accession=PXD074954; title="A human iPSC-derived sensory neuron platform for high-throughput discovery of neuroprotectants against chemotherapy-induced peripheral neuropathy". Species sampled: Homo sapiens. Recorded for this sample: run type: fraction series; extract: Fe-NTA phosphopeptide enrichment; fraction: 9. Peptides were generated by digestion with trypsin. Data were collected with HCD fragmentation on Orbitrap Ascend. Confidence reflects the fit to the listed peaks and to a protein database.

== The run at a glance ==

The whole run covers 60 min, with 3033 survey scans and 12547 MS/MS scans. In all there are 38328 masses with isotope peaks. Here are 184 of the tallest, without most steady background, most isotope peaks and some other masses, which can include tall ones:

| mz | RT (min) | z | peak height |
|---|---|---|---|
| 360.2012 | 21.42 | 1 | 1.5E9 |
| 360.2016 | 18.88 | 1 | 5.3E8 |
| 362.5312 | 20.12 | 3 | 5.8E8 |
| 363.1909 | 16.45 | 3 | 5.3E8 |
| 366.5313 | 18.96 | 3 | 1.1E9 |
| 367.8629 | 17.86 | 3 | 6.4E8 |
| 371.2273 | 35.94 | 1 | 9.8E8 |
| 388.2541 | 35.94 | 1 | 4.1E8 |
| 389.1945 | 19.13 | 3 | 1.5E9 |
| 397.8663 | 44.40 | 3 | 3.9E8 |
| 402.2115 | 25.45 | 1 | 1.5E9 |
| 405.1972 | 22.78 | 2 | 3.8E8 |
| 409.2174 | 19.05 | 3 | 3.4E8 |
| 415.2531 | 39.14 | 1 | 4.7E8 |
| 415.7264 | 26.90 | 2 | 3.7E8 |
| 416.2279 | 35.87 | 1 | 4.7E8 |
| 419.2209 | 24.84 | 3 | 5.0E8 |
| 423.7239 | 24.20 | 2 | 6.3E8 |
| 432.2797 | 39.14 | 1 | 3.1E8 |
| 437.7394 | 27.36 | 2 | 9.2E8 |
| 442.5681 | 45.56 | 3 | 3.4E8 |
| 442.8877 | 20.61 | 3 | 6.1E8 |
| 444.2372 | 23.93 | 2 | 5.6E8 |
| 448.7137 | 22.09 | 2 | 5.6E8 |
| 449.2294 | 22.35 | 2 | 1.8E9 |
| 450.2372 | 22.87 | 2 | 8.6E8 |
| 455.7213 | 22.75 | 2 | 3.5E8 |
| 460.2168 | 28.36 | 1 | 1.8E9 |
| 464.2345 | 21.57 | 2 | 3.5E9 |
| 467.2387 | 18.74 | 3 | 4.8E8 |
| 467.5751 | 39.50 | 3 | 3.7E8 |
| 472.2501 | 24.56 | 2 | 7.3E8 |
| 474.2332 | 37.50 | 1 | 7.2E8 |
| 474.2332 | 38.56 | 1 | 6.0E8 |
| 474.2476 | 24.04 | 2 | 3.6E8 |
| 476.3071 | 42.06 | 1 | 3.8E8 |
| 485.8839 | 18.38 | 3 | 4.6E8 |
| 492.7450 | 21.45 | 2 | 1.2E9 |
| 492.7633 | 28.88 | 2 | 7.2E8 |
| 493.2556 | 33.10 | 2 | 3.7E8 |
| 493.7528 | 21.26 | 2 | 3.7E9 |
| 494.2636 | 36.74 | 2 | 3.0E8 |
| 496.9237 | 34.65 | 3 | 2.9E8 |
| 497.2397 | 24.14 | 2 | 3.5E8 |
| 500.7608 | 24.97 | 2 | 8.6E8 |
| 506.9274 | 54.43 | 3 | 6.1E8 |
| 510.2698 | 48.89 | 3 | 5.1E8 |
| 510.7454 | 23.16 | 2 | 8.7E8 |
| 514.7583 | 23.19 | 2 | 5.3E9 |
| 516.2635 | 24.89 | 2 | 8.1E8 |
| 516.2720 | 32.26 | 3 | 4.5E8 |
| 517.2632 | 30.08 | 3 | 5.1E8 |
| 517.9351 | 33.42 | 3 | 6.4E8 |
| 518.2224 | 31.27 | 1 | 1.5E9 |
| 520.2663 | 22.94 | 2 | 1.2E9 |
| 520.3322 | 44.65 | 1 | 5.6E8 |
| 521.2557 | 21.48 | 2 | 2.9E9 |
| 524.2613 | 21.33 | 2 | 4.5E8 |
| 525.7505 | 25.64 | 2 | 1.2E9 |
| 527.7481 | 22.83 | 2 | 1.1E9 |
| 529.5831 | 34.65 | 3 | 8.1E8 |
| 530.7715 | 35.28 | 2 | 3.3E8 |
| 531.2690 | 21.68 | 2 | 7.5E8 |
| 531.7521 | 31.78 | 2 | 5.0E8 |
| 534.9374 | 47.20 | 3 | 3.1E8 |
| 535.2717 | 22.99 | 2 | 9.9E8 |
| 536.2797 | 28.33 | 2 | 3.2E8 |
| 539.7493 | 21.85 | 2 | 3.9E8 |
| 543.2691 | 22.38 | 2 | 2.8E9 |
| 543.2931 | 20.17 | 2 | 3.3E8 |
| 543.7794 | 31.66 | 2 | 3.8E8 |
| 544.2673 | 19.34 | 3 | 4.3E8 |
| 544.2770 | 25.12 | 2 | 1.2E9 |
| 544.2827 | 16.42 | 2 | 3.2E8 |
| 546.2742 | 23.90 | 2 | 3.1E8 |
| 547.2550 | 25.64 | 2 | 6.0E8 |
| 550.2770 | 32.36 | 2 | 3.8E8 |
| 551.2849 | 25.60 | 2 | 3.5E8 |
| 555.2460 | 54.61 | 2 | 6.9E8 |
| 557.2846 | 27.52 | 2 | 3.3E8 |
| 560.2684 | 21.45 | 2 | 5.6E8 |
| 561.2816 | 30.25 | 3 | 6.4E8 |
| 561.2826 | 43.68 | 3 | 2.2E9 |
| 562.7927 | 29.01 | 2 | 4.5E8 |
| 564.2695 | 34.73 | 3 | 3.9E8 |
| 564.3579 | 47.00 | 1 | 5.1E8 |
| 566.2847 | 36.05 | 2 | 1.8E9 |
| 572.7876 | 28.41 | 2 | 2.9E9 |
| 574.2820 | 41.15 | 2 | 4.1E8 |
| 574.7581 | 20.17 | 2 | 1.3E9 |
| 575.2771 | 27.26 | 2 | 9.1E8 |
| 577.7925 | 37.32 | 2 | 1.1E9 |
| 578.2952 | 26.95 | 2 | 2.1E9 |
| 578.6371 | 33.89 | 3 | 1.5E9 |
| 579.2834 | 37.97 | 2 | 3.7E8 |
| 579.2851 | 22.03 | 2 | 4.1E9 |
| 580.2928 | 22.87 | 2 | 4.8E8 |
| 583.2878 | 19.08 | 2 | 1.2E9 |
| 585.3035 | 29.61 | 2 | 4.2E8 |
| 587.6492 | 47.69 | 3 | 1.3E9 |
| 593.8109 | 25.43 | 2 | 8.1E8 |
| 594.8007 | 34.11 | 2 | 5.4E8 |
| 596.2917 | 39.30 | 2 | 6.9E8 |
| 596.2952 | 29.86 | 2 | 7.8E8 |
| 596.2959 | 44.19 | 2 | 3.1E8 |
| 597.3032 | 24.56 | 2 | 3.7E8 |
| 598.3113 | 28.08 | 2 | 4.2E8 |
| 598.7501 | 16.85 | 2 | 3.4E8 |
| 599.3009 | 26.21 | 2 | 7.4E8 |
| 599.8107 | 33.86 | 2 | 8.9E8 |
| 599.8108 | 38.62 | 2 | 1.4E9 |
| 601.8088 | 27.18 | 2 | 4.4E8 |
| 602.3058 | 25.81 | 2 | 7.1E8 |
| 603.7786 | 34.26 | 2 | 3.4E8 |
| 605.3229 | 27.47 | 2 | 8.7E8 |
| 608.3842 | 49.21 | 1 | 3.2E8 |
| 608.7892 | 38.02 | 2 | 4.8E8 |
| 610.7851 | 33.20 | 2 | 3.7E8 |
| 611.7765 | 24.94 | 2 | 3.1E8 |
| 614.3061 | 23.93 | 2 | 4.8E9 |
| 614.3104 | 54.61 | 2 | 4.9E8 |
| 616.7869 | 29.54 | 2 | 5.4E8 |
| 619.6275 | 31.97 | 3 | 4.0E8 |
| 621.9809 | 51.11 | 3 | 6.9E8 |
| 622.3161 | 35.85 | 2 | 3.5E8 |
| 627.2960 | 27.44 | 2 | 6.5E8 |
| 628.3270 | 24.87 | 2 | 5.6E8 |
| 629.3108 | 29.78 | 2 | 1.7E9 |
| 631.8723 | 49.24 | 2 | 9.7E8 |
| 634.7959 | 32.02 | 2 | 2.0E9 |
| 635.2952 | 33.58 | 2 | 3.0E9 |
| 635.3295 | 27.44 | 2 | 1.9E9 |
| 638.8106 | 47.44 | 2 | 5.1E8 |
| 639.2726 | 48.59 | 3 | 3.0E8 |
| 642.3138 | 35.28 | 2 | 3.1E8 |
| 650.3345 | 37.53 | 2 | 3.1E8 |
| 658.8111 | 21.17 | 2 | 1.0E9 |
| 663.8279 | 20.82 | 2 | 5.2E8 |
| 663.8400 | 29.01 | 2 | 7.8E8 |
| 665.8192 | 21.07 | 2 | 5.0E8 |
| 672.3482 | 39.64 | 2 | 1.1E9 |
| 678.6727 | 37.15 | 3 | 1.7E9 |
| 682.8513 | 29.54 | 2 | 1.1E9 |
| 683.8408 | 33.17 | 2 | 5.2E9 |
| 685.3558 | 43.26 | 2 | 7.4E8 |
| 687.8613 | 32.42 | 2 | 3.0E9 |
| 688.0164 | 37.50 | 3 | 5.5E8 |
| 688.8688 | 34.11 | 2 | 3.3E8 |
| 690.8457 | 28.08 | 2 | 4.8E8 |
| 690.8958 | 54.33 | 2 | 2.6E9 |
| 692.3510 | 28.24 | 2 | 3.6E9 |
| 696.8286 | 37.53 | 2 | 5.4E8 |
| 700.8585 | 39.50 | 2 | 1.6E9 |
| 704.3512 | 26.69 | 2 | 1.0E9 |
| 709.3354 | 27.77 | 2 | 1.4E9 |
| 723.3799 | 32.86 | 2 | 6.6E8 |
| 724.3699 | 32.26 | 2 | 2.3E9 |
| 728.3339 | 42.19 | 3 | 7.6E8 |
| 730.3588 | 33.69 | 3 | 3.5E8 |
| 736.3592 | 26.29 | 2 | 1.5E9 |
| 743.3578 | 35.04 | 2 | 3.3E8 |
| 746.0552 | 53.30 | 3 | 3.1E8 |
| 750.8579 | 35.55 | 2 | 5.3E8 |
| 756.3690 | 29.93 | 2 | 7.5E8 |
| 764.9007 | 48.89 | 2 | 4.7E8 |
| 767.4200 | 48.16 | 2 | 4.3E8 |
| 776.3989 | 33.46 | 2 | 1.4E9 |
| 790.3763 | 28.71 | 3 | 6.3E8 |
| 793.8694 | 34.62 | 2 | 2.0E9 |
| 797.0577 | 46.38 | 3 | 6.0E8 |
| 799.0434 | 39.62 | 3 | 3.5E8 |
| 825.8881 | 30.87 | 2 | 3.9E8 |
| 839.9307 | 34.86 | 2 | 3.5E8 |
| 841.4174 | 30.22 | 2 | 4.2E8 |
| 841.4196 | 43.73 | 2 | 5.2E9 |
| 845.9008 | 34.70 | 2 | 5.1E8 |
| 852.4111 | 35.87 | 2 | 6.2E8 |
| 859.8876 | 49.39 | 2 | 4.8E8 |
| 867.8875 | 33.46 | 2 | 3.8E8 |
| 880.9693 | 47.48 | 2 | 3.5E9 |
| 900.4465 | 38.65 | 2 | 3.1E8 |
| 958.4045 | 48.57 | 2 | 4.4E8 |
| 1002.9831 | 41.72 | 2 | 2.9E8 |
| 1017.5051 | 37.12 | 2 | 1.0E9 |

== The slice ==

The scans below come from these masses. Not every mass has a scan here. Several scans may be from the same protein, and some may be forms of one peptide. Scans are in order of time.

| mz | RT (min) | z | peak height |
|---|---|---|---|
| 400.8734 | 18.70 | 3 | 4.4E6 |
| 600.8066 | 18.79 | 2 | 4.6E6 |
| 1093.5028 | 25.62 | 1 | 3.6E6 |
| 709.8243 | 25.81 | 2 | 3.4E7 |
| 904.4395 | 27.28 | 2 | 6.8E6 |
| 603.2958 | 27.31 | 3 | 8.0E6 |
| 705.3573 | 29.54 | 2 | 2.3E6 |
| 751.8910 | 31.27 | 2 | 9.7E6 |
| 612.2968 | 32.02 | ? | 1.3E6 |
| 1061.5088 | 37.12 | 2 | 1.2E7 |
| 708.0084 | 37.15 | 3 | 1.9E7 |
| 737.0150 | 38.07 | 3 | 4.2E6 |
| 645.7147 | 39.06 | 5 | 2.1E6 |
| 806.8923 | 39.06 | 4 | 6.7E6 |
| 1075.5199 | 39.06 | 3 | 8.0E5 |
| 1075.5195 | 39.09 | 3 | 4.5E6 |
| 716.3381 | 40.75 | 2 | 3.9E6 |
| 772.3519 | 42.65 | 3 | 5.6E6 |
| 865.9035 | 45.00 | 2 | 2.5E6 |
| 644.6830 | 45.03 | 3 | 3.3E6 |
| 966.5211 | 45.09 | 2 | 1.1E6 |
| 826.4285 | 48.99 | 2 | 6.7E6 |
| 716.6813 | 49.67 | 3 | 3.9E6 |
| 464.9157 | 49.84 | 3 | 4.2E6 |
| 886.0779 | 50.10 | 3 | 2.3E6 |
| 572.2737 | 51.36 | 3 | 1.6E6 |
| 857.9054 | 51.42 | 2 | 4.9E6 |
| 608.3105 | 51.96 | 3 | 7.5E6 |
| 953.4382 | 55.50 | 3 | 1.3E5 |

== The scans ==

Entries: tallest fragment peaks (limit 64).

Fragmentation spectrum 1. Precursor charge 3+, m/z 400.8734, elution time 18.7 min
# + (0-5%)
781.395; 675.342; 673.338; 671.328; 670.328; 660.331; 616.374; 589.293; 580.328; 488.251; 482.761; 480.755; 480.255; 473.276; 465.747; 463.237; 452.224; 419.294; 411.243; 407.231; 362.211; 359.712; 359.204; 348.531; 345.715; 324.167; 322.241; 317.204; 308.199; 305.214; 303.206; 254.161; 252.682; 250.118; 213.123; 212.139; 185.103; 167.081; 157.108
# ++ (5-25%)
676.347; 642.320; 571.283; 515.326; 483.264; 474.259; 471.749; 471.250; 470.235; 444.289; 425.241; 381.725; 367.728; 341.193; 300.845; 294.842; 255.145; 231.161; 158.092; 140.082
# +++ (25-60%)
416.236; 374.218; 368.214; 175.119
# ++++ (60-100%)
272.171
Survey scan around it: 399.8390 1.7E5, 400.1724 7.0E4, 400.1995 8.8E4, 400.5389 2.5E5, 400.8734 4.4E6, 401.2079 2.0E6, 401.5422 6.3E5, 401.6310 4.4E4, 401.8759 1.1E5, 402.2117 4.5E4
Likeliest peptide: (+304.21)-RATES(+79.97)PR
Confidence in the match: confident
Peak identities: y1-H2O 157.108 | y1-NH3 158.092 | y1 175.119 | b1^2 231.161 | y2-H2O 254.161 | y2-NH3 255.145 | y2 272.171 | whole tag 305.214 | b3-H2O^2 308.199 | b3^2 317.204 | y3-H3PO4 341.193 | precursor-H3PO4^3 368.214 | b4^2 381.725 | b5-H3PO4^2 416.236 | y4-H3PO4 470.235 | b2-NH3 515.326 | y5-H3PO4 571.283 | b3-NH3 616.374 | y6-H3PO4 642.320

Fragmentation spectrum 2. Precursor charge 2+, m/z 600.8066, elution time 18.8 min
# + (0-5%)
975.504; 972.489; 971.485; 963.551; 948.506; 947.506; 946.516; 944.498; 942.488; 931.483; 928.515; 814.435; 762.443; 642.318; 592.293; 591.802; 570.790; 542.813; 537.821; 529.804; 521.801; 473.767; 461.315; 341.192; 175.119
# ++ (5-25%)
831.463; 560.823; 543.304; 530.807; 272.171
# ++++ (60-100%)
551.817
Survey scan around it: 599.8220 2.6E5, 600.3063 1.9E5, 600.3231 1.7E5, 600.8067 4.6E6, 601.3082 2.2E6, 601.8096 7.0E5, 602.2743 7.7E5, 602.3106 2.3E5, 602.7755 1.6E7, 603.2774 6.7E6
Likeliest peptide: (+304.21)-RATES(+79.97)PR
Confidence in the match: confident
Peak identities: y1 175.119 | y2 272.171 | y3-H3PO4 341.192 | b1 461.315 | precursor-H3PO4^2 551.817 | precursor-H2O^2 591.802 | precursor-NH3^2 592.293 | y6-H3PO4 642.318 | b4 762.443 | b5-H3PO4 831.463 | b6-H3PO4 928.515

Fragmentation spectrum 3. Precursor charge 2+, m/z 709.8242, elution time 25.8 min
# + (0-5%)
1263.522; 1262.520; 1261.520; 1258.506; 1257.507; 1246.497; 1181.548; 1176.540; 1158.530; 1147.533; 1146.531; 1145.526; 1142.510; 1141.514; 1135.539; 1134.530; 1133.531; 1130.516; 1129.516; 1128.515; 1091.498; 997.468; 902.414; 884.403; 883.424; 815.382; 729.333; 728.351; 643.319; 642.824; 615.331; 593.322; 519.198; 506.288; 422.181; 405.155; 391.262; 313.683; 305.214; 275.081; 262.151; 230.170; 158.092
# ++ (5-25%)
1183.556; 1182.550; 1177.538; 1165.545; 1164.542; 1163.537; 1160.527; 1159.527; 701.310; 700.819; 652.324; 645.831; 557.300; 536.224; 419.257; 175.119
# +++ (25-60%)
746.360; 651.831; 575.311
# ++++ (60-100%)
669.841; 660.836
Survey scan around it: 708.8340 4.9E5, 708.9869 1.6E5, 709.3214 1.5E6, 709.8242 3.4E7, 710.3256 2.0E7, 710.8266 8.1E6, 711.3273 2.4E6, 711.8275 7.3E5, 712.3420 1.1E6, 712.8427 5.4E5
Likeliest peptide: (+304.21)-NSS(+79.97)PINC(+57.02)SR
Confidence in the match: confident
Peak identities: y1-NH3 158.092 | y1 175.119 | y2 262.151 | internal NC(+57.02) 275.081 | whole tag 305.214 | a1 391.262 | y3-NH3 405.155 | b1 419.257 | y3 422.181 | b2 506.288 | y4-NH3 519.198 | y4 536.224 | b3-H3PO4 575.311 | precursor-H3PO4^2 660.836 | precursor-H2O^2 700.819 | precursor-NH3^2 701.310 | y6-H2O 728.351 | y6-NH3 729.333 | y6 746.360 | y7-H3PO4 815.382 | b5 883.424 | y8-H3PO4 902.414 | b6 997.468

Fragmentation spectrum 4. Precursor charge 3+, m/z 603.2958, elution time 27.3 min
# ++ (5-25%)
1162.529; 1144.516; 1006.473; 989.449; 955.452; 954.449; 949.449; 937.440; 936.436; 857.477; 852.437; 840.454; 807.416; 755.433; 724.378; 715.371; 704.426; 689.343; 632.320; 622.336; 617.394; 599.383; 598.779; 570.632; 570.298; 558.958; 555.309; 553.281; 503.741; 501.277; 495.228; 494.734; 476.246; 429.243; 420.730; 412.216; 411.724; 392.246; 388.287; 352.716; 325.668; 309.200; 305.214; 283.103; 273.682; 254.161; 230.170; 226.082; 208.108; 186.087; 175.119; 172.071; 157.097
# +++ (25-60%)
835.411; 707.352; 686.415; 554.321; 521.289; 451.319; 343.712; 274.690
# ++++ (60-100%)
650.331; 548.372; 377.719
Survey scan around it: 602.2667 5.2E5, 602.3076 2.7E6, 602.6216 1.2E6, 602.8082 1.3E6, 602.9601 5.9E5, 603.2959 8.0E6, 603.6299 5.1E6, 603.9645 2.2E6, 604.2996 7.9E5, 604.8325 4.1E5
Likeliest peptide: (+304.21)-SEEGQNGSS(+79.97)PK(+304.21)
Confidence in the match: confident
Peak identities: internal NG 172.071 | internal GQ 186.087 | y2^2 274.690 | whole tag 305.214 | y3-H3PO4^2 309.200 | y4-H3PO4^2 352.716 | b1 392.246 | y1 451.319 | b2 521.289 | y2 548.372 | precursor-H3PO4^3 570.632 | y3-H3PO4 617.394 | a3 622.336 | b3-H2O 632.320 | b3 650.331 | b4-H2O 689.343 | y4-H3PO4 704.426 | b4 707.352 | y3 715.371 | a5 807.416 | b5 835.411 | b6 949.449 | y6-H2O 955.452 | b7-NH3 989.449 | b7 1006.473 | b9-H3PO4 1162.529

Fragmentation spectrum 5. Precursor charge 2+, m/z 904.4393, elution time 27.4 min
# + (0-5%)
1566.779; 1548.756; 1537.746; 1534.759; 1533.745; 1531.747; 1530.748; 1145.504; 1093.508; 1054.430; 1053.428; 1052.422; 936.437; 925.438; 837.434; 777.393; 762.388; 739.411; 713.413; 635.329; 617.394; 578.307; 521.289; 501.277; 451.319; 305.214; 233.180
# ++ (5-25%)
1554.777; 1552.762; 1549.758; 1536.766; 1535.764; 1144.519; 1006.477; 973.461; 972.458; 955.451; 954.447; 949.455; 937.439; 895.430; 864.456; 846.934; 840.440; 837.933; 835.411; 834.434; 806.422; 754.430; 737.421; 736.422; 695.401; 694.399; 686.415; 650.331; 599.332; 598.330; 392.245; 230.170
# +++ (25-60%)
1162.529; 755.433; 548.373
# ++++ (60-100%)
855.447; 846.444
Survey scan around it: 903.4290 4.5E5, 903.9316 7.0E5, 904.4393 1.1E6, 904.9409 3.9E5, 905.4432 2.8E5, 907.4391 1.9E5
The same neutral mass as scan 4, in a different charge state and at about the same time. Shared peaks include that scan's b1, b2, b3, b5, b6, b7, y1 and y2.
Likeliest peptide: (+304.21)-SEEGQNGSS(+79.97)PK(+304.21)
Confidence in the match: confident
Peak identities: whole tag 305.214 | b1 392.245 | y1 451.319 | b2 521.289 | y2 548.373 | y3-H3PO4 617.394 | b3 650.331 | b5 835.411 | precursor-H3PO4^2 855.447 | precursor-H2O^2 895.430 | b6 949.455 | y6-H2O 955.451 | y6 973.461 | b7 1006.477 | b8 1093.508 | b9-H3PO4 1162.529

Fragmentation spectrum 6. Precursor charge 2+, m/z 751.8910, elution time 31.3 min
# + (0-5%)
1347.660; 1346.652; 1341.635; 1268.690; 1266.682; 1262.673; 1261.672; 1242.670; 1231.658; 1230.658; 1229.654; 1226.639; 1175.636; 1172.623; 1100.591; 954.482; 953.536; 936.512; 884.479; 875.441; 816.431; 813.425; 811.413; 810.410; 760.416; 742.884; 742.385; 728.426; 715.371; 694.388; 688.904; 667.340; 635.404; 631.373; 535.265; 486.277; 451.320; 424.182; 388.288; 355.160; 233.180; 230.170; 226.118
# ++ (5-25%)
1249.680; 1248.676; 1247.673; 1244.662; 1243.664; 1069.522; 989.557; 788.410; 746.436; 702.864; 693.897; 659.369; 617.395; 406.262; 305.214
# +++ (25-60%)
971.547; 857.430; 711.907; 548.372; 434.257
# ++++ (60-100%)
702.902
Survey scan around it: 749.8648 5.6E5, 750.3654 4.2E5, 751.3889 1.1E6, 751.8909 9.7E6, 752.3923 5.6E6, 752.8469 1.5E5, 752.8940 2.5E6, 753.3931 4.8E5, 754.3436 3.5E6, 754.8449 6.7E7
Likeliest peptide: (+304.21)-EPQES(+79.97)PK(+304.21)
Confidence in the match: confident
Peak identities: internal PQ 226.118 | whole tag 305.214 | internal PQE 355.160 | a1 406.262 | b1 434.257 | y1 451.320 | y6-H3PO4^2 486.277 | y6^2 535.265 | y2 548.372 | y3-H3PO4 617.395 | a3 631.373 | b3 659.369 | precursor-H3PO4^2 702.902 | y3 715.371 | precursor-H2O^2 742.884 | y4-H3PO4 746.436 | a4 760.416 | b4 788.410 | b5-H3PO4 857.430 | b6-H3PO4 954.482 | y6-H3PO4 971.547 | y6 1069.522

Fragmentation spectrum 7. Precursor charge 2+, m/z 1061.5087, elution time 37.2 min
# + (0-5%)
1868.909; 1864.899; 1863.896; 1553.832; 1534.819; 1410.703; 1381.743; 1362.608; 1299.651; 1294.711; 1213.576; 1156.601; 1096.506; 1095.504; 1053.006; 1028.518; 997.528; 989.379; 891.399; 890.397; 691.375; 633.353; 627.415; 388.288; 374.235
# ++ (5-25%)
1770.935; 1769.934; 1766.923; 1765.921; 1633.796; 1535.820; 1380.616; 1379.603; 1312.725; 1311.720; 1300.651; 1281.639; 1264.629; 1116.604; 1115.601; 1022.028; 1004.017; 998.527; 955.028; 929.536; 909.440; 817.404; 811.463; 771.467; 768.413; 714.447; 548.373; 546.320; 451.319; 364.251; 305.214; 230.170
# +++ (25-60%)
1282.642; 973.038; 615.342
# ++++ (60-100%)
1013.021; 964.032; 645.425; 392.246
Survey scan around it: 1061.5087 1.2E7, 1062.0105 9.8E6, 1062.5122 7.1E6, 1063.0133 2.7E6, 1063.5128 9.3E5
Likeliest peptide: (+304.21)-SPGS(+79.97)PVGEGTGS(+79.97)PPK(+304.21)
Confidence in the match: confident
Peak identities: whole tag 305.214 | a1 364.251 | b1 392.246 | y1 451.319 | b3 546.320 | y2 548.373 | b4-H3PO4 615.342 | y3-H2O 627.415 | y3 645.425 | y4-H3PO4 714.447 | y5-H3PO4 771.467 | b6-H3PO4 811.463 | b6 909.440 | y7-H3PO4 929.536 | b8-H3PO4 997.528 | b8 1095.504 | b8 isotope 1096.506 | y9-H3PO4 1115.601 | y9-H3PO4 isotope 1116.604 | y9 1213.576 | y11-H3PO4 1311.720 | b12-H3PO4 1379.603

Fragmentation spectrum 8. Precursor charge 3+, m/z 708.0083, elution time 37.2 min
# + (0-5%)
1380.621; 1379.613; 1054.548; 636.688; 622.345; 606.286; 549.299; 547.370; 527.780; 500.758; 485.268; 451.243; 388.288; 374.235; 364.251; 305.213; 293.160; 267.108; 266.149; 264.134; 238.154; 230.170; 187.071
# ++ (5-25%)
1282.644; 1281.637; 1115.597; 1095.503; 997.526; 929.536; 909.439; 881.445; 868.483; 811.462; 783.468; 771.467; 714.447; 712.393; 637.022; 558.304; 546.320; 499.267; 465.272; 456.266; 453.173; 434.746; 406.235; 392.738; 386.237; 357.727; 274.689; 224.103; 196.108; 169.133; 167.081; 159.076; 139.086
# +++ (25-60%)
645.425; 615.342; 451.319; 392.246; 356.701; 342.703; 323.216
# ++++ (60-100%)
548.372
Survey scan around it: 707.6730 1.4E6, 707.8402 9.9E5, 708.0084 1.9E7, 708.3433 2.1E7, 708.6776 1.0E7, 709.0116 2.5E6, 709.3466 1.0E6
The same neutral mass as scan 7, at another charge and at about the same time. Shared peaks include scan 7's b1, b3, b6, b8, y1, y2 and y3.
Likeliest peptide: (+304.21)-SPGS(+79.97)PVGEGTGS(+79.97)PPK(+304.21)
Confidence in the match: confident
Peak identities: internal GT 159.076 | internal GE 187.071 | y2^2 274.689 | whole tag 305.213 | y3^2 323.216 | y4-H3PO4^2 357.727 | a1 364.251 | y5-H3PO4^2 386.237 | b1 392.246 | y1 451.319 | y7-H3PO4^2 465.272 | b3 546.320 | y2 548.372 | y9-H3PO4^2 558.304 | b4-H3PO4 615.342 | y3 645.425 | b5-H3PO4 712.393 | y4-H3PO4 714.447 | y5-H3PO4 771.467 | b6-H3PO4 811.462 | b7-H3PO4 868.483 | a6 881.445 | b6 909.439 | y7-H3PO4 929.536 | b8-H3PO4 997.526 | b9-H3PO4 1054.548 | b8 1095.503 | y9-H3PO4 1115.597 | b12-H3PO4 1379.613 | b12-H3PO4 isotope 1380.621

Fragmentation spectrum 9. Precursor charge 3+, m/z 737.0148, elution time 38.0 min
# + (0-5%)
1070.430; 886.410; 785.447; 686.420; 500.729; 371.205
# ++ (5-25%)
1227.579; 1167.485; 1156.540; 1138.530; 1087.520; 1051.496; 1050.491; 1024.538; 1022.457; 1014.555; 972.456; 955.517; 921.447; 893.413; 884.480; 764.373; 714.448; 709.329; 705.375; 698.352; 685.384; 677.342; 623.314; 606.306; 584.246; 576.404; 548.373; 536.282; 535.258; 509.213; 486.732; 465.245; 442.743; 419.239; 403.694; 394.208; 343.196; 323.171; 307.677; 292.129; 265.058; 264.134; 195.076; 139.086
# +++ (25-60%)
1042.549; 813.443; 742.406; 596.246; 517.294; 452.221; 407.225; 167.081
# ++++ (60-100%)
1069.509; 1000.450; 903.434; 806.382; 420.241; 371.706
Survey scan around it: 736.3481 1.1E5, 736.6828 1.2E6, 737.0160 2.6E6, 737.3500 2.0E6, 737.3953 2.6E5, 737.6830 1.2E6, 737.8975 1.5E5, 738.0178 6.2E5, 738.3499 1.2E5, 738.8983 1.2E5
Likeliest peptide: (+304.21)-DPPAGAAASPS(+79.97)PPLSSC(+57.02)SR
Confidence in the match: confident
Peak identities: internal PS(+79.97) 265.058 | internal PPAG 323.171 | internal PPAGA 394.208 | y7^2 403.694 | b1 420.241 | y8^2 452.221 | internal PPAGAA 465.245 | y9-H3PO4^2 486.732 | y4 509.213 | b2 517.294 | y10-H3PO4^2 535.258 | y10^2 584.246 | y5 596.246 | b4 685.384 | y6 709.329 | b5 742.406 | a6 785.447 | y7 806.382 | b6 813.443 | b7 884.480 | y8-NH3 886.410 | y8 903.434 | b8 955.517 | y9-H3PO4 972.456 | a9 1014.555 | b9-H2O 1024.538 | b9 1042.549 | y10-H3PO4 1069.509 | y9 1070.430 | y11-H3PO4 1156.540 | y10 1167.485 | y12-H3PO4 1227.579

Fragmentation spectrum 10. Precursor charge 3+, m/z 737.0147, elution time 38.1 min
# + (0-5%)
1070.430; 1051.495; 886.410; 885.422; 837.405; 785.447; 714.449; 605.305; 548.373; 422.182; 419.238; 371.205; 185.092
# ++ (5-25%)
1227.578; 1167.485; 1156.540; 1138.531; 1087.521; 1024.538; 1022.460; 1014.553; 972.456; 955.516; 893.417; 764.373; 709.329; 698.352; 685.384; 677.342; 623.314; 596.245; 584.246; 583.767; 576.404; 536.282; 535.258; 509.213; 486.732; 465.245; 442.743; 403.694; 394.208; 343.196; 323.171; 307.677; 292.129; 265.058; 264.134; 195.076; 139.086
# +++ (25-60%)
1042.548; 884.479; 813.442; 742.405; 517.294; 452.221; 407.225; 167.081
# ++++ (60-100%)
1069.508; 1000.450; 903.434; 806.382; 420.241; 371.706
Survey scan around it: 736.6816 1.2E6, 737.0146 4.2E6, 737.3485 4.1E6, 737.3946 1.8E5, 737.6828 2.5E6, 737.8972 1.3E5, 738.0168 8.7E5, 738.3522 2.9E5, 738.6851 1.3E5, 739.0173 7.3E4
The same precursor as scan 9 and at about the same time. Recurring here: that scan's y6, y7, y7^2, y8, y8^2, y9, y10 and y10^2.
Likeliest peptide: (+304.21)-DPPAGAAASPS(+79.97)PPLSSC(+57.02)SR
Confidence in the match: confident
Peak identities: internal SP-H2O 167.081 | internal SP 185.092 | internal PS(+79.97) 265.058 | internal PPAG 323.171 | internal PPAGA 394.208 | y7^2 403.694 | b1 420.241 | y3 422.182 | y8^2 452.221 | internal PPAGAA 465.245 | y9-H3PO4^2 486.732 | y4 509.213 | b2 517.294 | y10-H3PO4^2 535.258 | y10^2 584.246 | y5 596.245 | b4 685.384 | y6 709.329 | b5 742.405 | a6 785.447 | y7 806.382 | b6 813.442 | b7 884.479 | y8-H2O 885.422 | y8-NH3 886.410 | y8 903.434 | b8 955.516 | y9-H3PO4 972.456 | a9 1014.553 | b9-H2O 1024.538 | b9 1042.548 | y10-H3PO4 1069.508 | y9 1070.430 | y11-H3PO4 1156.540 | y10 1167.485 | y12-H3PO4 1227.578

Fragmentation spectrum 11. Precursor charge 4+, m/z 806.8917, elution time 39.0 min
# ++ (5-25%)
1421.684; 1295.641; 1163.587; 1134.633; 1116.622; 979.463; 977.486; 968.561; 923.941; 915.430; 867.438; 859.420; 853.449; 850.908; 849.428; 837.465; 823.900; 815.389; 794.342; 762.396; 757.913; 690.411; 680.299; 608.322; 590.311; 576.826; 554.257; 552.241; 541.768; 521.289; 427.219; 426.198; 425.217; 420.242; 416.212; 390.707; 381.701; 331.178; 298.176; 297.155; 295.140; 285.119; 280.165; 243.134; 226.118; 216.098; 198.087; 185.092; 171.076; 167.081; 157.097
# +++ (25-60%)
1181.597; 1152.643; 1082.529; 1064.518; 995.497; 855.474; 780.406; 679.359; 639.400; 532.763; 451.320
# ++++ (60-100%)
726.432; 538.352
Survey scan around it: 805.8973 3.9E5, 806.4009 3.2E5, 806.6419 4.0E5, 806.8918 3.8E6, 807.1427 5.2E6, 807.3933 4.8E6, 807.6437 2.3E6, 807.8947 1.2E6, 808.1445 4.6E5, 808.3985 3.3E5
Likeliest peptide: (+304.21)-DTSATSQSVNGS(+79.97)PQAEQPSLESTSK(+304.21)
Confidence in the match: confident
Peak identities: internal PS-CO 157.097 | internal PS-H2O 167.081 | internal PS 185.092 | internal SQ-H2O 198.087 | internal SQ 216.098 | internal PQ 226.118 | internal LE 243.134 | internal PSL-H2O 280.165 | internal PQA 297.155 | internal PSL 298.176 | b1 420.242 | internal PQAE 426.198 | internal PSLE 427.219 | y1 451.320 | b2 521.289 | y2 538.352 | internal PQAEQ 554.257 | y8^2 576.826 | b3-H2O 590.311 | b3 608.322 | y3 639.400 | b4 679.359 | y4 726.432 | b5-H2O 762.396 | b5 780.406 | y5-H2O 837.465 | b6-H2O 849.428 | y13^2 853.449 | y5 855.474 | b6 867.438 | y6 968.561 | b7-H2O 977.486 | b7 995.497 | b8-H2O 1064.518 | b8 1082.529 | y8-H2O 1134.633 | y8 1152.643 | b9-H2O 1163.587 | b9 1181.597 | b10 1295.641 | b12-H3PO4 1421.684

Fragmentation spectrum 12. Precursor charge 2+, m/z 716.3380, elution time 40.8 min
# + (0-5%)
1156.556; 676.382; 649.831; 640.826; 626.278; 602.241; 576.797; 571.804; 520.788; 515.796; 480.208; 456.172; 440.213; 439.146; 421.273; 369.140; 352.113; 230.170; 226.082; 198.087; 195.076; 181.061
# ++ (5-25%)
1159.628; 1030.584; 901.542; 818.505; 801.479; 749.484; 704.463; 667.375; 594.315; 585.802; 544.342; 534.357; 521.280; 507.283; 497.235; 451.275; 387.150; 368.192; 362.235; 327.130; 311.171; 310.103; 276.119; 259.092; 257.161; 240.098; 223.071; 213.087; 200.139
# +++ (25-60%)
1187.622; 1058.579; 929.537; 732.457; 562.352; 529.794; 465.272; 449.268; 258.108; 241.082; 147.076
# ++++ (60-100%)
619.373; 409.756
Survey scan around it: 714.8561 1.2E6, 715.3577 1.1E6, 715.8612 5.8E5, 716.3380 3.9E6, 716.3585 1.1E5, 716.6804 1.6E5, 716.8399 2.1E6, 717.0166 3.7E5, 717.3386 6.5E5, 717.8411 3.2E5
Likeliest peptide: (+304.21)-GSLGIS(+79.97)QEEQ
Confidence in the match: confident
Peak identities: y1 147.076 | y2-H2O 258.108 | y2-NH3 259.092 | y2 276.119 | b1 362.235 | y3-H2O 387.150 | a2 421.273 | b2 449.268 | a3 534.357 | b3-H2O 544.342 | b3 562.352 | y5-H3PO4 602.241 | b4 619.373 | a5 704.463 | b5 732.457 | b6-H3PO4 801.479 | b7-H3PO4 929.537 | b8-H3PO4 1058.579 | b8 1156.556 | b9-H3PO4 1187.622

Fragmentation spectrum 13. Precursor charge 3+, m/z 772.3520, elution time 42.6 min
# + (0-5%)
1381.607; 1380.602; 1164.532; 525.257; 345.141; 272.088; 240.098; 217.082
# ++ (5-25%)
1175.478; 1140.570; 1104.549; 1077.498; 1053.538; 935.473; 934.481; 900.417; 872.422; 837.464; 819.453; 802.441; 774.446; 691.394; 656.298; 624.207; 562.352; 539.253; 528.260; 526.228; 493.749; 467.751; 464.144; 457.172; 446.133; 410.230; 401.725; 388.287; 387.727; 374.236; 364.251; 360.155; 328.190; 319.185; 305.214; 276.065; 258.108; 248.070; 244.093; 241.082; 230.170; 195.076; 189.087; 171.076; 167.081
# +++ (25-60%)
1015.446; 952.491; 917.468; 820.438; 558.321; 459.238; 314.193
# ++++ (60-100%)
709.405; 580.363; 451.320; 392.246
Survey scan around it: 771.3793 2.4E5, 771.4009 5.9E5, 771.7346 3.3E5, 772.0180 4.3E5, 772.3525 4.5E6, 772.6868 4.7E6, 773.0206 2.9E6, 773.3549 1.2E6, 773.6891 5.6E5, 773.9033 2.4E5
Likeliest peptide: (+304.21)-SPS(+79.97)PFDC(+57.02)STDQEEK(+304.21)
Confidence in the match: fairly confident
Peak identities: internal ST-H2O 171.076 | internal ST 189.087 | internal TD 217.082 | internal QE-H2O 240.098 | internal DQ 244.093 | internal C(+57.02)S 248.070 | internal QE 258.108 | internal DC(+57.02) 276.065 | whole tag 305.214 | internal TDQ 345.141 | internal PFD 360.155 | a1 364.251 | b1 392.246 | y4-H2O^2 410.230 | y1 451.320 | internal DC(+57.02)ST 464.144 | b3-H3PO4 558.321 | y2-H2O 562.352 | y2 580.363 | internal PS(+79.97)PFD 624.207 | b3 656.298 | y3-H2O 691.394 | y3 709.405 | b5-H3PO4 802.441 | y4-H2O 819.453 | y4-NH3 820.438 | y4 837.464 | a5 872.422 | b5 900.417 | b6-H3PO4 917.468 | y5-H2O 934.481 | y5 952.491 | b6 1015.446 | y6 1053.538 | b7-H3PO4 1077.498 | y7 1140.570 | b8-H3PO4 1164.532 | b7 1175.478 | b10-H3PO4 1380.602 | b10-H3PO4 isotope 1381.607

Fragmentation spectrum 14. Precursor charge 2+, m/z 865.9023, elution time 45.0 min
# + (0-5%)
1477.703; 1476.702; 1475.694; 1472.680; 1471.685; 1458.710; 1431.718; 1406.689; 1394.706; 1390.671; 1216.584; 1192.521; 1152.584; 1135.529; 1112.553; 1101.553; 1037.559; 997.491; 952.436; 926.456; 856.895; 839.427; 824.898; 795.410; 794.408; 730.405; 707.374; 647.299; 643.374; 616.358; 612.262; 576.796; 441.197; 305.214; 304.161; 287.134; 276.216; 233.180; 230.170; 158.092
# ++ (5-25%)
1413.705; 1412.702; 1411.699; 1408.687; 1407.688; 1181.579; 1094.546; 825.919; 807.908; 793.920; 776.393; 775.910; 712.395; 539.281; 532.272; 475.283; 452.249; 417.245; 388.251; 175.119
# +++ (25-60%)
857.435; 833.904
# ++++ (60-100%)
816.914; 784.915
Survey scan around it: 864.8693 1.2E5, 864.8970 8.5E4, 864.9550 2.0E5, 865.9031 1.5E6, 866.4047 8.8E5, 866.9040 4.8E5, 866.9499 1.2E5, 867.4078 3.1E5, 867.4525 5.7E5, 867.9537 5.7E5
Likeliest peptide: (+304.21)-M(+15.99)SPAS(+79.97)PIDDIER
Confidence in the match: confident
Peak identities: y1-NH3 158.092 | y1 175.119 | y2-NH3 287.134 | y2 304.161 | whole tag 305.214 | y3 417.245 | internal PIDD 441.197 | b1 452.249 | b2-CH4SO 475.283 | y4 532.272 | b2 539.281 | b4-CH4SO 643.374 | y5 647.299 | b4 707.374 | b5-H3PO4 776.393 | precursor-H3PO4^2 816.914 | precursor-CH4SO^2 833.904 | y7-H2O 839.427 | precursor-H2O^2 856.895 | y7 857.435 | y8-H3PO4 926.456 | y9-H3PO4 997.491 | y10-H3PO4 1094.546 | b8-H3PO4 1101.553 | b8-CH4SO 1135.529 | y11-H3PO4 1181.579 | y10 1192.521 | b9-H3PO4 1216.584 | b11-H3PO4 1458.710

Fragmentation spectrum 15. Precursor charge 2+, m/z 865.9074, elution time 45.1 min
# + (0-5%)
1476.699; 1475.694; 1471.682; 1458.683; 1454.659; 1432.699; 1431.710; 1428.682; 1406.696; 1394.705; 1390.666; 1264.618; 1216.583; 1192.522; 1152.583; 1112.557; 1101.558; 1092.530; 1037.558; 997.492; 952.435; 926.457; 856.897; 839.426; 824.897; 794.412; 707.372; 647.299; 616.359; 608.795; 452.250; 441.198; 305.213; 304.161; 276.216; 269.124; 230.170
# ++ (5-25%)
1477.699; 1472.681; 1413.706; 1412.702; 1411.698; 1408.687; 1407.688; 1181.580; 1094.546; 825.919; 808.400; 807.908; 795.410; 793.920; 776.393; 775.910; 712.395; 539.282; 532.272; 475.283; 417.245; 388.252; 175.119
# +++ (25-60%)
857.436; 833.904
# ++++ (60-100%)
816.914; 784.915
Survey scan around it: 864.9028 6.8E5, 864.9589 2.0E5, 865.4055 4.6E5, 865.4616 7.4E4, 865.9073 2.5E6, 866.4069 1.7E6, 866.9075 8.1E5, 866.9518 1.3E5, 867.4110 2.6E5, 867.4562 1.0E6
The same precursor as scan 14 and at about the same time. Recurring here: scan 14's b4, y1, y2, y3, y4, y5, y7 and y10.
Likeliest peptide: (+304.21)-M(+15.99)SPAS(+79.97)PIDDIER
Confidence in the match: fairly confident
Peak identities: y1 175.119 | y2 304.161 | whole tag 305.213 | y3 417.245 | internal PIDD 441.198 | b1 452.250 | b2-CH4SO 475.283 | y4 532.272 | b2 539.282 | y5 647.299 | b4 707.372 | b5-H3PO4 776.393 | precursor-H3PO4^2 816.914 | precursor-CH4SO^2 833.904 | y7-H2O 839.426 | precursor-H2O^2 856.897 | y7 857.436 | y8-H3PO4 926.457 | y9-H3PO4 997.492 | y10-H3PO4 1094.546 | b8-H3PO4 1101.558 | y11-H3PO4 1181.580 | y10 1192.522 | b9-H3PO4 1216.583

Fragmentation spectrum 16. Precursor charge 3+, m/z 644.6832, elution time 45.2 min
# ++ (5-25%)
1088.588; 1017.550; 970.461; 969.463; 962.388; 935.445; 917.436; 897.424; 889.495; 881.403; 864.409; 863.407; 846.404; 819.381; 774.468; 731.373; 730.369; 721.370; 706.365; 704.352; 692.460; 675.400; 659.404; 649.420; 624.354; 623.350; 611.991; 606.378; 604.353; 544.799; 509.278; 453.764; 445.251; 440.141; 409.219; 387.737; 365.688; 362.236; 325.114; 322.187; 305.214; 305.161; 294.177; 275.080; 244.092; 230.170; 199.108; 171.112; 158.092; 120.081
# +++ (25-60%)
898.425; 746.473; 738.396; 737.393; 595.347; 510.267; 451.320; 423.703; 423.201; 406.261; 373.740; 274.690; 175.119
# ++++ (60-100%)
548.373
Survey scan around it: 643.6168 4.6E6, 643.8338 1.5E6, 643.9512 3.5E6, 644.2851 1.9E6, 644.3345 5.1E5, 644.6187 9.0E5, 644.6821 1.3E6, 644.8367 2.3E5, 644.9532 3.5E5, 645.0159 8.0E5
Likeliest peptide: (+304.21)-TSLS(+79.97)VDQAPTPK(+304.21)
Confidence in the match: confident
Peak identities: y2^2 274.690 | whole tag 305.214 | y4^2 373.740 | b1 406.261 | y1 451.320 | y2 548.373 | b3 606.378 | y3 649.420 | b4-H3PO4 675.400 | y4 746.473 | b5-H3PO4 774.468 | b6-H3PO4 889.495 | b6-H2O 969.463 | b6-H2O isotope 970.461 | b7-H3PO4 1017.550 | b8-H3PO4 1088.588

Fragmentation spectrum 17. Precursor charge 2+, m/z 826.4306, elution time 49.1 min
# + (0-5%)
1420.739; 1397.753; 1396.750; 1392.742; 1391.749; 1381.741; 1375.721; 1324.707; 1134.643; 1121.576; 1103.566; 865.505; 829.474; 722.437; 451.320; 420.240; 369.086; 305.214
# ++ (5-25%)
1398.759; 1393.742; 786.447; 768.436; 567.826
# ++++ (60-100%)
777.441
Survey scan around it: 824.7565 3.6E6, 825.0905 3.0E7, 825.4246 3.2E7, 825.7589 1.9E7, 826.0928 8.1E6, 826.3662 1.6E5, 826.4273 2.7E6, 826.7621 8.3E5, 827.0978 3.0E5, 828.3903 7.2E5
Likeliest peptide: (+304.21)-DS(+79.97)ISREEK(+304.21)
Confidence in the match: doubtful
Other contenders: (+304.21)-DSIS(+79.97)REEK(+304.21) (doubtful)
Peak identities under the best match: whole tag 305.214 | b1 420.240 | y1 451.320 | y7-H3PO4^2 567.826 | precursor-H3PO4^2 777.441 | y4 865.505 | b7-H3PO4 1103.566 | y7-H3PO4 1134.643

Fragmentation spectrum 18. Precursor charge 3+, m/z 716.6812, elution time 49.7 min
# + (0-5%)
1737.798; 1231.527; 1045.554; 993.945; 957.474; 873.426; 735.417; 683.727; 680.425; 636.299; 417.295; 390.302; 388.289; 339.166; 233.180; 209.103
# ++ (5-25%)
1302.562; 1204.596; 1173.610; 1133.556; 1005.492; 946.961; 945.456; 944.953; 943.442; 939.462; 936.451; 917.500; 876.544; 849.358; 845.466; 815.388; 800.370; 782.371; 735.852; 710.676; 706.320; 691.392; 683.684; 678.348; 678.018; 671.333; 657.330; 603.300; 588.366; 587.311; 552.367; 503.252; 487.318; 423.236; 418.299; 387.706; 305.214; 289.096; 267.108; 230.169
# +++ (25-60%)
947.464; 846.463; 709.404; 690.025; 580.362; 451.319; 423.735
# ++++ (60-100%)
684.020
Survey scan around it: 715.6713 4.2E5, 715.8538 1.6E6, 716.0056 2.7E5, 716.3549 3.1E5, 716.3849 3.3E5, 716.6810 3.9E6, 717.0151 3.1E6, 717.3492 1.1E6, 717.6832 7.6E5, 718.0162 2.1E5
Likeliest peptide: (+304.21)-LS(+79.97)TEQC(+57.02)QAHEEK(+304.21)
Confidence in the match: fairly confident
Other contenders: (+304.21)-LST(+79.97)EQC(+57.02)QAHEEK(+304.21) (doubtful)
Peak identities under the best match: internal AH 209.103 | internal HE 267.108 | internal QC(+57.02) 289.096 | whole tag 305.214 | a1 390.302 | b1 418.299 | y4^2 423.735 | y1 451.319 | b2-H3PO4 487.318 | y2 580.362 | b3-H3PO4 588.366 | y7^2 603.300 | b9-H3PO4^2 671.333 | precursor-H3PO4^3 684.020 | y3-H2O 691.392 | y3 709.404 | precursor-H2O^3 710.676 | b10-H3PO4^2 735.852 | y10^2 782.371 | b11-H3PO4^2 800.370 | b4 815.388 | b5-H3PO4 845.466 | y4 846.463 | b11^2 849.358 | y5 917.500 | b5 943.442 | b6-H3PO4 1005.492 | y6 1045.554 | b7-H3PO4 1133.556 | b8-H3PO4 1204.596 | b7 1231.527 | b8 1302.562

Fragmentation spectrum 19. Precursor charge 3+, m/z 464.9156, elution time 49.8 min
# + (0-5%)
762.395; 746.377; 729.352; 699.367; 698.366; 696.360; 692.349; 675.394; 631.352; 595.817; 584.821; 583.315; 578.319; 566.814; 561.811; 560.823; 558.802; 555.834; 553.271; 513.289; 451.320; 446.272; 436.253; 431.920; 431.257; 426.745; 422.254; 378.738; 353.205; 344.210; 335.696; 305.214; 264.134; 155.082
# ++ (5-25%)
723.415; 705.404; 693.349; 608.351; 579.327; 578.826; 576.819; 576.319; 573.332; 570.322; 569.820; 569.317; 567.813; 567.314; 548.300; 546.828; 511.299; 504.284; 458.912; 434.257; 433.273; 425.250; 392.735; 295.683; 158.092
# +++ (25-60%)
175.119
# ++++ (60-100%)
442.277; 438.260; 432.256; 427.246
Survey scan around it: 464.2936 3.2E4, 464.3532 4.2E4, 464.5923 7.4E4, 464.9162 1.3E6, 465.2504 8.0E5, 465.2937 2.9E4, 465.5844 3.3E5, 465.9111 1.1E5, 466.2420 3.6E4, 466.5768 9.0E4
Likeliest peptide: (+304.21)-ERPPS(+79.97)PGLR
Confidence in the match: confident
Peak identities: internal PG 155.082 | y1-NH3 158.092 | y1 175.119 | b2^2 295.683 | whole tag 305.214 | b3-NH3^2 335.696 | b3^2 344.210 | y7-H3PO4^2 353.205 | b4^2 392.735 | y4-NH3 425.250 | b5-H3PO4^2 427.246 | y8-H3PO4^2 431.257 | precursor-H3PO4^3 432.256 | b1 434.257 | y4 442.277 | precursor-H2O^3 458.912 | b7-H3PO4^2 504.284 | y5-H3PO4 511.299 | b7^2 553.271 | b8-H3PO4^2 560.823 | b2-NH3 573.332 | y6-H3PO4 608.351 | y7-H3PO4 705.404

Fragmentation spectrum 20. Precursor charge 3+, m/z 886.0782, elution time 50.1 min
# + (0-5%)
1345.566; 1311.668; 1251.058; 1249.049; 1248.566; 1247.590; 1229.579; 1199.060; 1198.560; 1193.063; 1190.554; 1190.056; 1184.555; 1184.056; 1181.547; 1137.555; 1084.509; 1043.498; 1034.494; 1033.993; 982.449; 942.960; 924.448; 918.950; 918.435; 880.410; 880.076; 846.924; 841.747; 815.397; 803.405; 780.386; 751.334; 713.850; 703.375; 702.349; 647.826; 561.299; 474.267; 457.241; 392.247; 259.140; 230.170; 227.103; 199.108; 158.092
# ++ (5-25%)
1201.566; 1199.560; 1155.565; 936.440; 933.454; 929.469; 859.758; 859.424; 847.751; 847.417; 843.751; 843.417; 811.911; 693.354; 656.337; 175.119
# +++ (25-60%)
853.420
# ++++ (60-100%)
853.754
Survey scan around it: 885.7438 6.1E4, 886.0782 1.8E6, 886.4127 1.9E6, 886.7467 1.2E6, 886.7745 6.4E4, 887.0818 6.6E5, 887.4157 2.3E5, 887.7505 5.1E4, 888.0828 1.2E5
Likeliest peptide: (+304.21)-SWDSSS(+79.97)PVDRPEPEAASPTTR
Confidence in the match: fairly confident
Other contenders: (+304.21)-SWDSS(+79.97)SPVDRPEPEAASPTTR (doubtful)
Peak identities under the best match: y1-NH3 158.092 | y1 175.119 | internal PT 199.108 | internal PE 227.103 | y2-NH3 259.140 | b1 392.247 | y4-NH3 457.241 | y4 474.267 | y5 561.299 | y12-NH3^2 647.826 | y12^2 656.337 | b3 693.354 | b10-H3PO4^2 702.349 | y7 703.375 | y13^2 713.850 | b10^2 751.334 | b4 780.386 | y15-NH3^2 803.405 | y15^2 811.911 | y8-NH3 815.397 | precursor-H3PO4^3 853.420 | precursor-H3PO4^3 isotope 853.754 | precursor-H2O^3 880.076 | precursor-NH3^3 880.410 | y9 929.469 | y18-H3PO4^2 933.454 | b6-H3PO4 936.440 | y18^2 982.449 | y11-H2O 1137.555 | y11 1155.565 | b9-H3PO4 1247.590 | y12 1311.668 | b9 1345.566

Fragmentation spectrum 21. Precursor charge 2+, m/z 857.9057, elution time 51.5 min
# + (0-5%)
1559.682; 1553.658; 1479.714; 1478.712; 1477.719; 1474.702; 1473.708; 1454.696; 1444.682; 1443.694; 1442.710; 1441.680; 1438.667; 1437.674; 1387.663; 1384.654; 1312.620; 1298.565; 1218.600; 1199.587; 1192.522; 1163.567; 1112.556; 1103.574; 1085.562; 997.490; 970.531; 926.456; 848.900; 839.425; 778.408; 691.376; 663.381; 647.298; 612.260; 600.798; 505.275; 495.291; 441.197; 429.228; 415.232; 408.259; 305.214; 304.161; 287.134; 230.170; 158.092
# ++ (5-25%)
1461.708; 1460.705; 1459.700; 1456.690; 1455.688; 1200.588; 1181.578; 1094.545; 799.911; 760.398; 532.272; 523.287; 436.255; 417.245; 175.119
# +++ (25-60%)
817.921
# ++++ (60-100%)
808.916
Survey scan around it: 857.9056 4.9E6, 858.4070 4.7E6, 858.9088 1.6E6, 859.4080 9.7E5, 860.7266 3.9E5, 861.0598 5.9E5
Against scan 14, this peptide measures about 15.99 Da lighter. The peaks in common include scan 14's y1, y2, y3, y4, y5 and y10. Moved by the same mass: scan 14's b1 to 436.255, b2 to 523.287, b4 to 691.376.
Likeliest peptide: (+304.21)-MSPAS(+79.97)PIDDIER
Confidence in the match: confident
Peak identities: y1-NH3 158.092 | y1 175.119 | y2-NH3 287.134 | y2 304.161 | whole tag 305.214 | a1 408.259 | y3 417.245 | b1 436.255 | internal PIDD 441.197 | a2 495.291 | b2-H2O 505.275 | b2 523.287 | y4 532.272 | y5 647.298 | a4 663.381 | b4 691.376 | precursor-H3PO4^2 808.916 | y7-H2O 839.425 | precursor-H2O^2 848.900 | y8-H3PO4 926.456 | b7-H3PO4 970.531 | y9-H3PO4 997.490 | b8-H3PO4 1085.562 | y10-H3PO4 1094.545 | y11-H3PO4 1181.578 | y10 1192.522 | b9-H3PO4 1200.588 | b9 1298.565 | b11-H3PO4 1442.710

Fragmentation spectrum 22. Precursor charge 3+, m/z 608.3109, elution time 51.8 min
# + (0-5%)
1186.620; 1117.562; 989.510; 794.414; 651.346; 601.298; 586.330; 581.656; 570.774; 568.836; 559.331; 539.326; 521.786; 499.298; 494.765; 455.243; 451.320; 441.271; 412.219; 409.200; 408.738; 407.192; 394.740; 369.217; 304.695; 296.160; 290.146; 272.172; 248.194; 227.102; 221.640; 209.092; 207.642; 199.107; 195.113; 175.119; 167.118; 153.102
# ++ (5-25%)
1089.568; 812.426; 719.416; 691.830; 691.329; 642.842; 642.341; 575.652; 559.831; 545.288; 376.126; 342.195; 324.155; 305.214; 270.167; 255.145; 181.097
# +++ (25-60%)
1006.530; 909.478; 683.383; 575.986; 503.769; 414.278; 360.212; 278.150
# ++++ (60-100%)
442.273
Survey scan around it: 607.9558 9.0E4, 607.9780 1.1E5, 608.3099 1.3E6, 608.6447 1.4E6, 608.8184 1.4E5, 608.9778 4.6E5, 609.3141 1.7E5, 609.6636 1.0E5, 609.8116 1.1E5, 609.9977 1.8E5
Likeliest peptide: (+304.21)-HPPT(+79.97)PPEPSGGLPR
Confidence in the match: confident
Peak identities: internal PP-CO 167.118 | y1 175.119 | internal PP 195.113 | internal PE-CO 199.107 | internal PE-H2O 209.092 | b1^2 221.640 | internal PE 227.102 | y2-NH3 255.145 | b2^2 270.167 | y2 272.172 | whole tag 305.214 | internal PPE 324.155 | y7^2 342.195 | b4-H3PO4^2 360.212 | internal PPT(+79.97) 376.126 | b5-H3PO4^2 408.738 | b4^2 409.200 | internal PSGGL 412.219 | a1 414.278 | b1 442.273 | y9^2 455.243 | y10-H2O^2 494.765 | y5 499.298 | y10^2 503.769 | b7-H3PO4^2 521.786 | b2 539.326 | y11-H3PO4^2 545.288 | b7^2 570.774 | precursor-H3PO4^3 575.652 | precursor-H3PO4^3 isotope 575.986 | y6 586.330 | b10-H3PO4^2 642.341 | b10-H3PO4^2 isotope 642.842 | y7 683.383 | b10^2 691.329 | b10^2 isotope 691.830 | b4-H3PO4 719.416 | y8-H2O 794.414 | y8 812.426 | y9 909.478 | y10-NH3 989.510 | y10 1006.530 | y11-H3PO4 1089.568 | y12-H3PO4 1186.620

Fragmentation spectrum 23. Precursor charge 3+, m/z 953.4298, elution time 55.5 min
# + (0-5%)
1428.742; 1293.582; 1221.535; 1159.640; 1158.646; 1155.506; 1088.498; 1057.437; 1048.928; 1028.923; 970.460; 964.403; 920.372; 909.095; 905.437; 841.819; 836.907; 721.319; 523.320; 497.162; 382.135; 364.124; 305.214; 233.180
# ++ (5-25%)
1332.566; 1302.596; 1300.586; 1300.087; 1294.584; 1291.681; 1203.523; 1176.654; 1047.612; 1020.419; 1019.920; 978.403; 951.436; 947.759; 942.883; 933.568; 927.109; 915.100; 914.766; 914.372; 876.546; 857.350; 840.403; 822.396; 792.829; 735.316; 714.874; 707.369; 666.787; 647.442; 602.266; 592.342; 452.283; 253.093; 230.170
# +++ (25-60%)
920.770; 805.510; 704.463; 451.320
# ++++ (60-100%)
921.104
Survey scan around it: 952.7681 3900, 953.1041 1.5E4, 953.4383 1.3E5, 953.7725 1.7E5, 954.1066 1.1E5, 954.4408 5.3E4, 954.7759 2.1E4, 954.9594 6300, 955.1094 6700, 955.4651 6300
Likeliest peptide: (+304.21)-FAS(+79.97)DDEHDEHDENGATGPVK(+304.21)
Confidence in the match: confident
Peak identities: internal HD 253.093 | whole tag 305.214 | internal DEH-H2O 364.124 | internal DEH 382.135 | y1 451.320 | b1 452.283 | internal DDEH 497.162 | b2 523.320 | b3-H3PO4 592.342 | b8-H3PO4^2 602.266 | y3 647.442 | b9-H3PO4^2 666.787 | y4 704.463 | b4-H3PO4 707.369 | y11^2 714.874 | b10-H3PO4^2 735.316 | b11-H3PO4^2 792.829 | y5 805.510 | b5-H3PO4 822.396 | y13^2 836.907 | b11^2 841.819 | b12-H3PO4^2 857.350 | y6 876.546 | y14^2 905.437 | b13-H3PO4^2 914.372 | b5 920.372 | precursor-H3PO4^3 920.770 | precursor-H3PO4^3 isotope 921.104 | y7 933.568 | b14-H3PO4^2 942.883 | precursor-NH3^3 947.759 | b6-H3PO4 951.436 | b15-H3PO4^2 978.403 | b16-H3PO4^2 1028.923 | y8 1047.612 | b17-H3PO4^2 1057.437 | b7-H3PO4 1088.498 | b19-H3PO4^2 1155.506 | y9-H2O 1158.646 | y9-H2O isotope 1159.640 | y9 1176.654 | b8-H3PO4 1203.523 | y10 1291.681 | b9-H3PO4 1332.566 | y11 1428.742

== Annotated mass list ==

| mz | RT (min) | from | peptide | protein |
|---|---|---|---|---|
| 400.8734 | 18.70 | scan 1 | (+304.21)-RATES(+79.97)PR | PHLDB1 |
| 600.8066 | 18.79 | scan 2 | (+304.21)-RATES(+79.97)PR | PHLDB1 |
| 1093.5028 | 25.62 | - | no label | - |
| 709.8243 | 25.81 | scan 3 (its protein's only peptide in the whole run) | (+304.21)-NSS(+79.97)PINC(+57.02)SR | ELF2 (rests on one peptide) |
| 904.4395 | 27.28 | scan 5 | (+304.21)-SEEGQNGSS(+79.97)PK(+304.21) | ADD1 |
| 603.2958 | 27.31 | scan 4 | (+304.21)-SEEGQNGSS(+79.97)PK(+304.21) | ADD1 |
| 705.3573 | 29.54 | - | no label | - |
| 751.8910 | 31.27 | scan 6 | (+304.21)-EPQES(+79.97)PK(+304.21) | JCAD |
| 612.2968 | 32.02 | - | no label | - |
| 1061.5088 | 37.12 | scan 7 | (+304.21)-SPGS(+79.97)PVGEGTGS(+79.97)PPK(+304.21) | ADD1 |
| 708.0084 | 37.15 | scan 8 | (+304.21)-SPGS(+79.97)PVGEGTGS(+79.97)PPK(+304.21) | ADD1 |
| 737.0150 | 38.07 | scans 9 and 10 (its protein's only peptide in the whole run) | (+304.21)-DPPAGAAASPS(+79.97)PPLSSC(+57.02)SR | PKD2 (rests on one peptide) |
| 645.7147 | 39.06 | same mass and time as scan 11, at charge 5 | (+304.21)-DTSATSQSVNGS(+79.97)PQAEQPSLESTSK(+304.21) | ZC3HC1 |
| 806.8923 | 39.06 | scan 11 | (+304.21)-DTSATSQSVNGS(+79.97)PQAEQPSLESTSK(+304.21) | ZC3HC1 |
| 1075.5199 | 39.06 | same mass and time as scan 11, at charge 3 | (+304.21)-DTSATSQSVNGS(+79.97)PQAEQPSLESTSK(+304.21) | ZC3HC1 |
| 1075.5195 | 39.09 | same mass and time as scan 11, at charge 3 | (+304.21)-DTSATSQSVNGS(+79.97)PQAEQPSLESTSK(+304.21) | ZC3HC1 |
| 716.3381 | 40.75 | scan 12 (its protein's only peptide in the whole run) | (+304.21)-GSLGIS(+79.97)QEEQ | SPG21 (rests on one peptide) |
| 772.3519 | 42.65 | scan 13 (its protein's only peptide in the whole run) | (+304.21)-SPS(+79.97)PFDC(+57.02)STDQEEK(+304.21) | CHD6 (rests on one peptide) |
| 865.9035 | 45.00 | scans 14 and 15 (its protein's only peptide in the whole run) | (+304.21)-M(+15.99)SPAS(+79.97)PIDDIER | EAF2 (rests on one peptide) |
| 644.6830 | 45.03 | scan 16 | (+304.21)-TSLS(+79.97)VDQAPTPK(+304.21) | JCAD |
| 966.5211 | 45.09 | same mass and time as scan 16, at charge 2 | (+304.21)-TSLS(+79.97)VDQAPTPK(+304.21) | JCAD |
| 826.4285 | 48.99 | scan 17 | (+304.21)-DS(+79.97)ISREEK(+304.21) (only a guess) | JCAD, if the peptide is right |
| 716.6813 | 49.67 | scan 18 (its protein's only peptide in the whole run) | (+304.21)-LS(+79.97)TEQC(+57.02)QAHEEK(+304.21) (site uncertain) | RPS6KC1 (rests on one peptide) |
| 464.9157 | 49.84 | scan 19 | (+304.21)-ERPPS(+79.97)PGLR | PHLDB1 |
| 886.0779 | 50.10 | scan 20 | (+304.21)-SWDSSS(+79.97)PVDRPEPEAASPTTR (site uncertain) | ZC3HC1 |
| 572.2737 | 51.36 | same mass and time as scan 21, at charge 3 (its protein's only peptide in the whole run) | (+304.21)-MSPAS(+79.97)PIDDIER | EAF2 (rests on one peptide) |
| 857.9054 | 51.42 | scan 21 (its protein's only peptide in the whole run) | (+304.21)-MSPAS(+79.97)PIDDIER | EAF2 (rests on one peptide) |
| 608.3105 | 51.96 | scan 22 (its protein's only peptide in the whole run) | (+304.21)-HPPT(+79.97)PPEPSGGLPR | GABBR1 (rests on one peptide) |
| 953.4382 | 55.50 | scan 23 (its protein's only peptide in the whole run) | (+304.21)-FAS(+79.97)DDEHDEHDENGATGPVK(+304.21) | SSB (rests on one peptide) |

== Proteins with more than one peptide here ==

- Scans 1, 2 and 19: 2 peptides of Pleckstrin homology-like domain family B member 1 (PHLDB1, Q86UU1). These scans cover residues 320-328 and 345-351 of its 1377 residues.
- Scans 4, 5, 7 and 8: 2 peptides of Alpha-adducin (ADD1, P35611). These scans cover residues 355-369 and 457-467 of its 737 residues.
- Scans 6 and 16: 2 peptides of Junctional cadherin 5-associated protein (JCAD, Q9P266). These scans cover residues 767-778 and 998-1004 of its 1359 residues. Scan 17 may belong here too.
- Scans 11 and 20: 2 peptides of Zinc finger C3HC-type protein 1 (ZC3HC1, Q86WB0). These scans cover residues 51-75 and 354-374 of its 502 residues.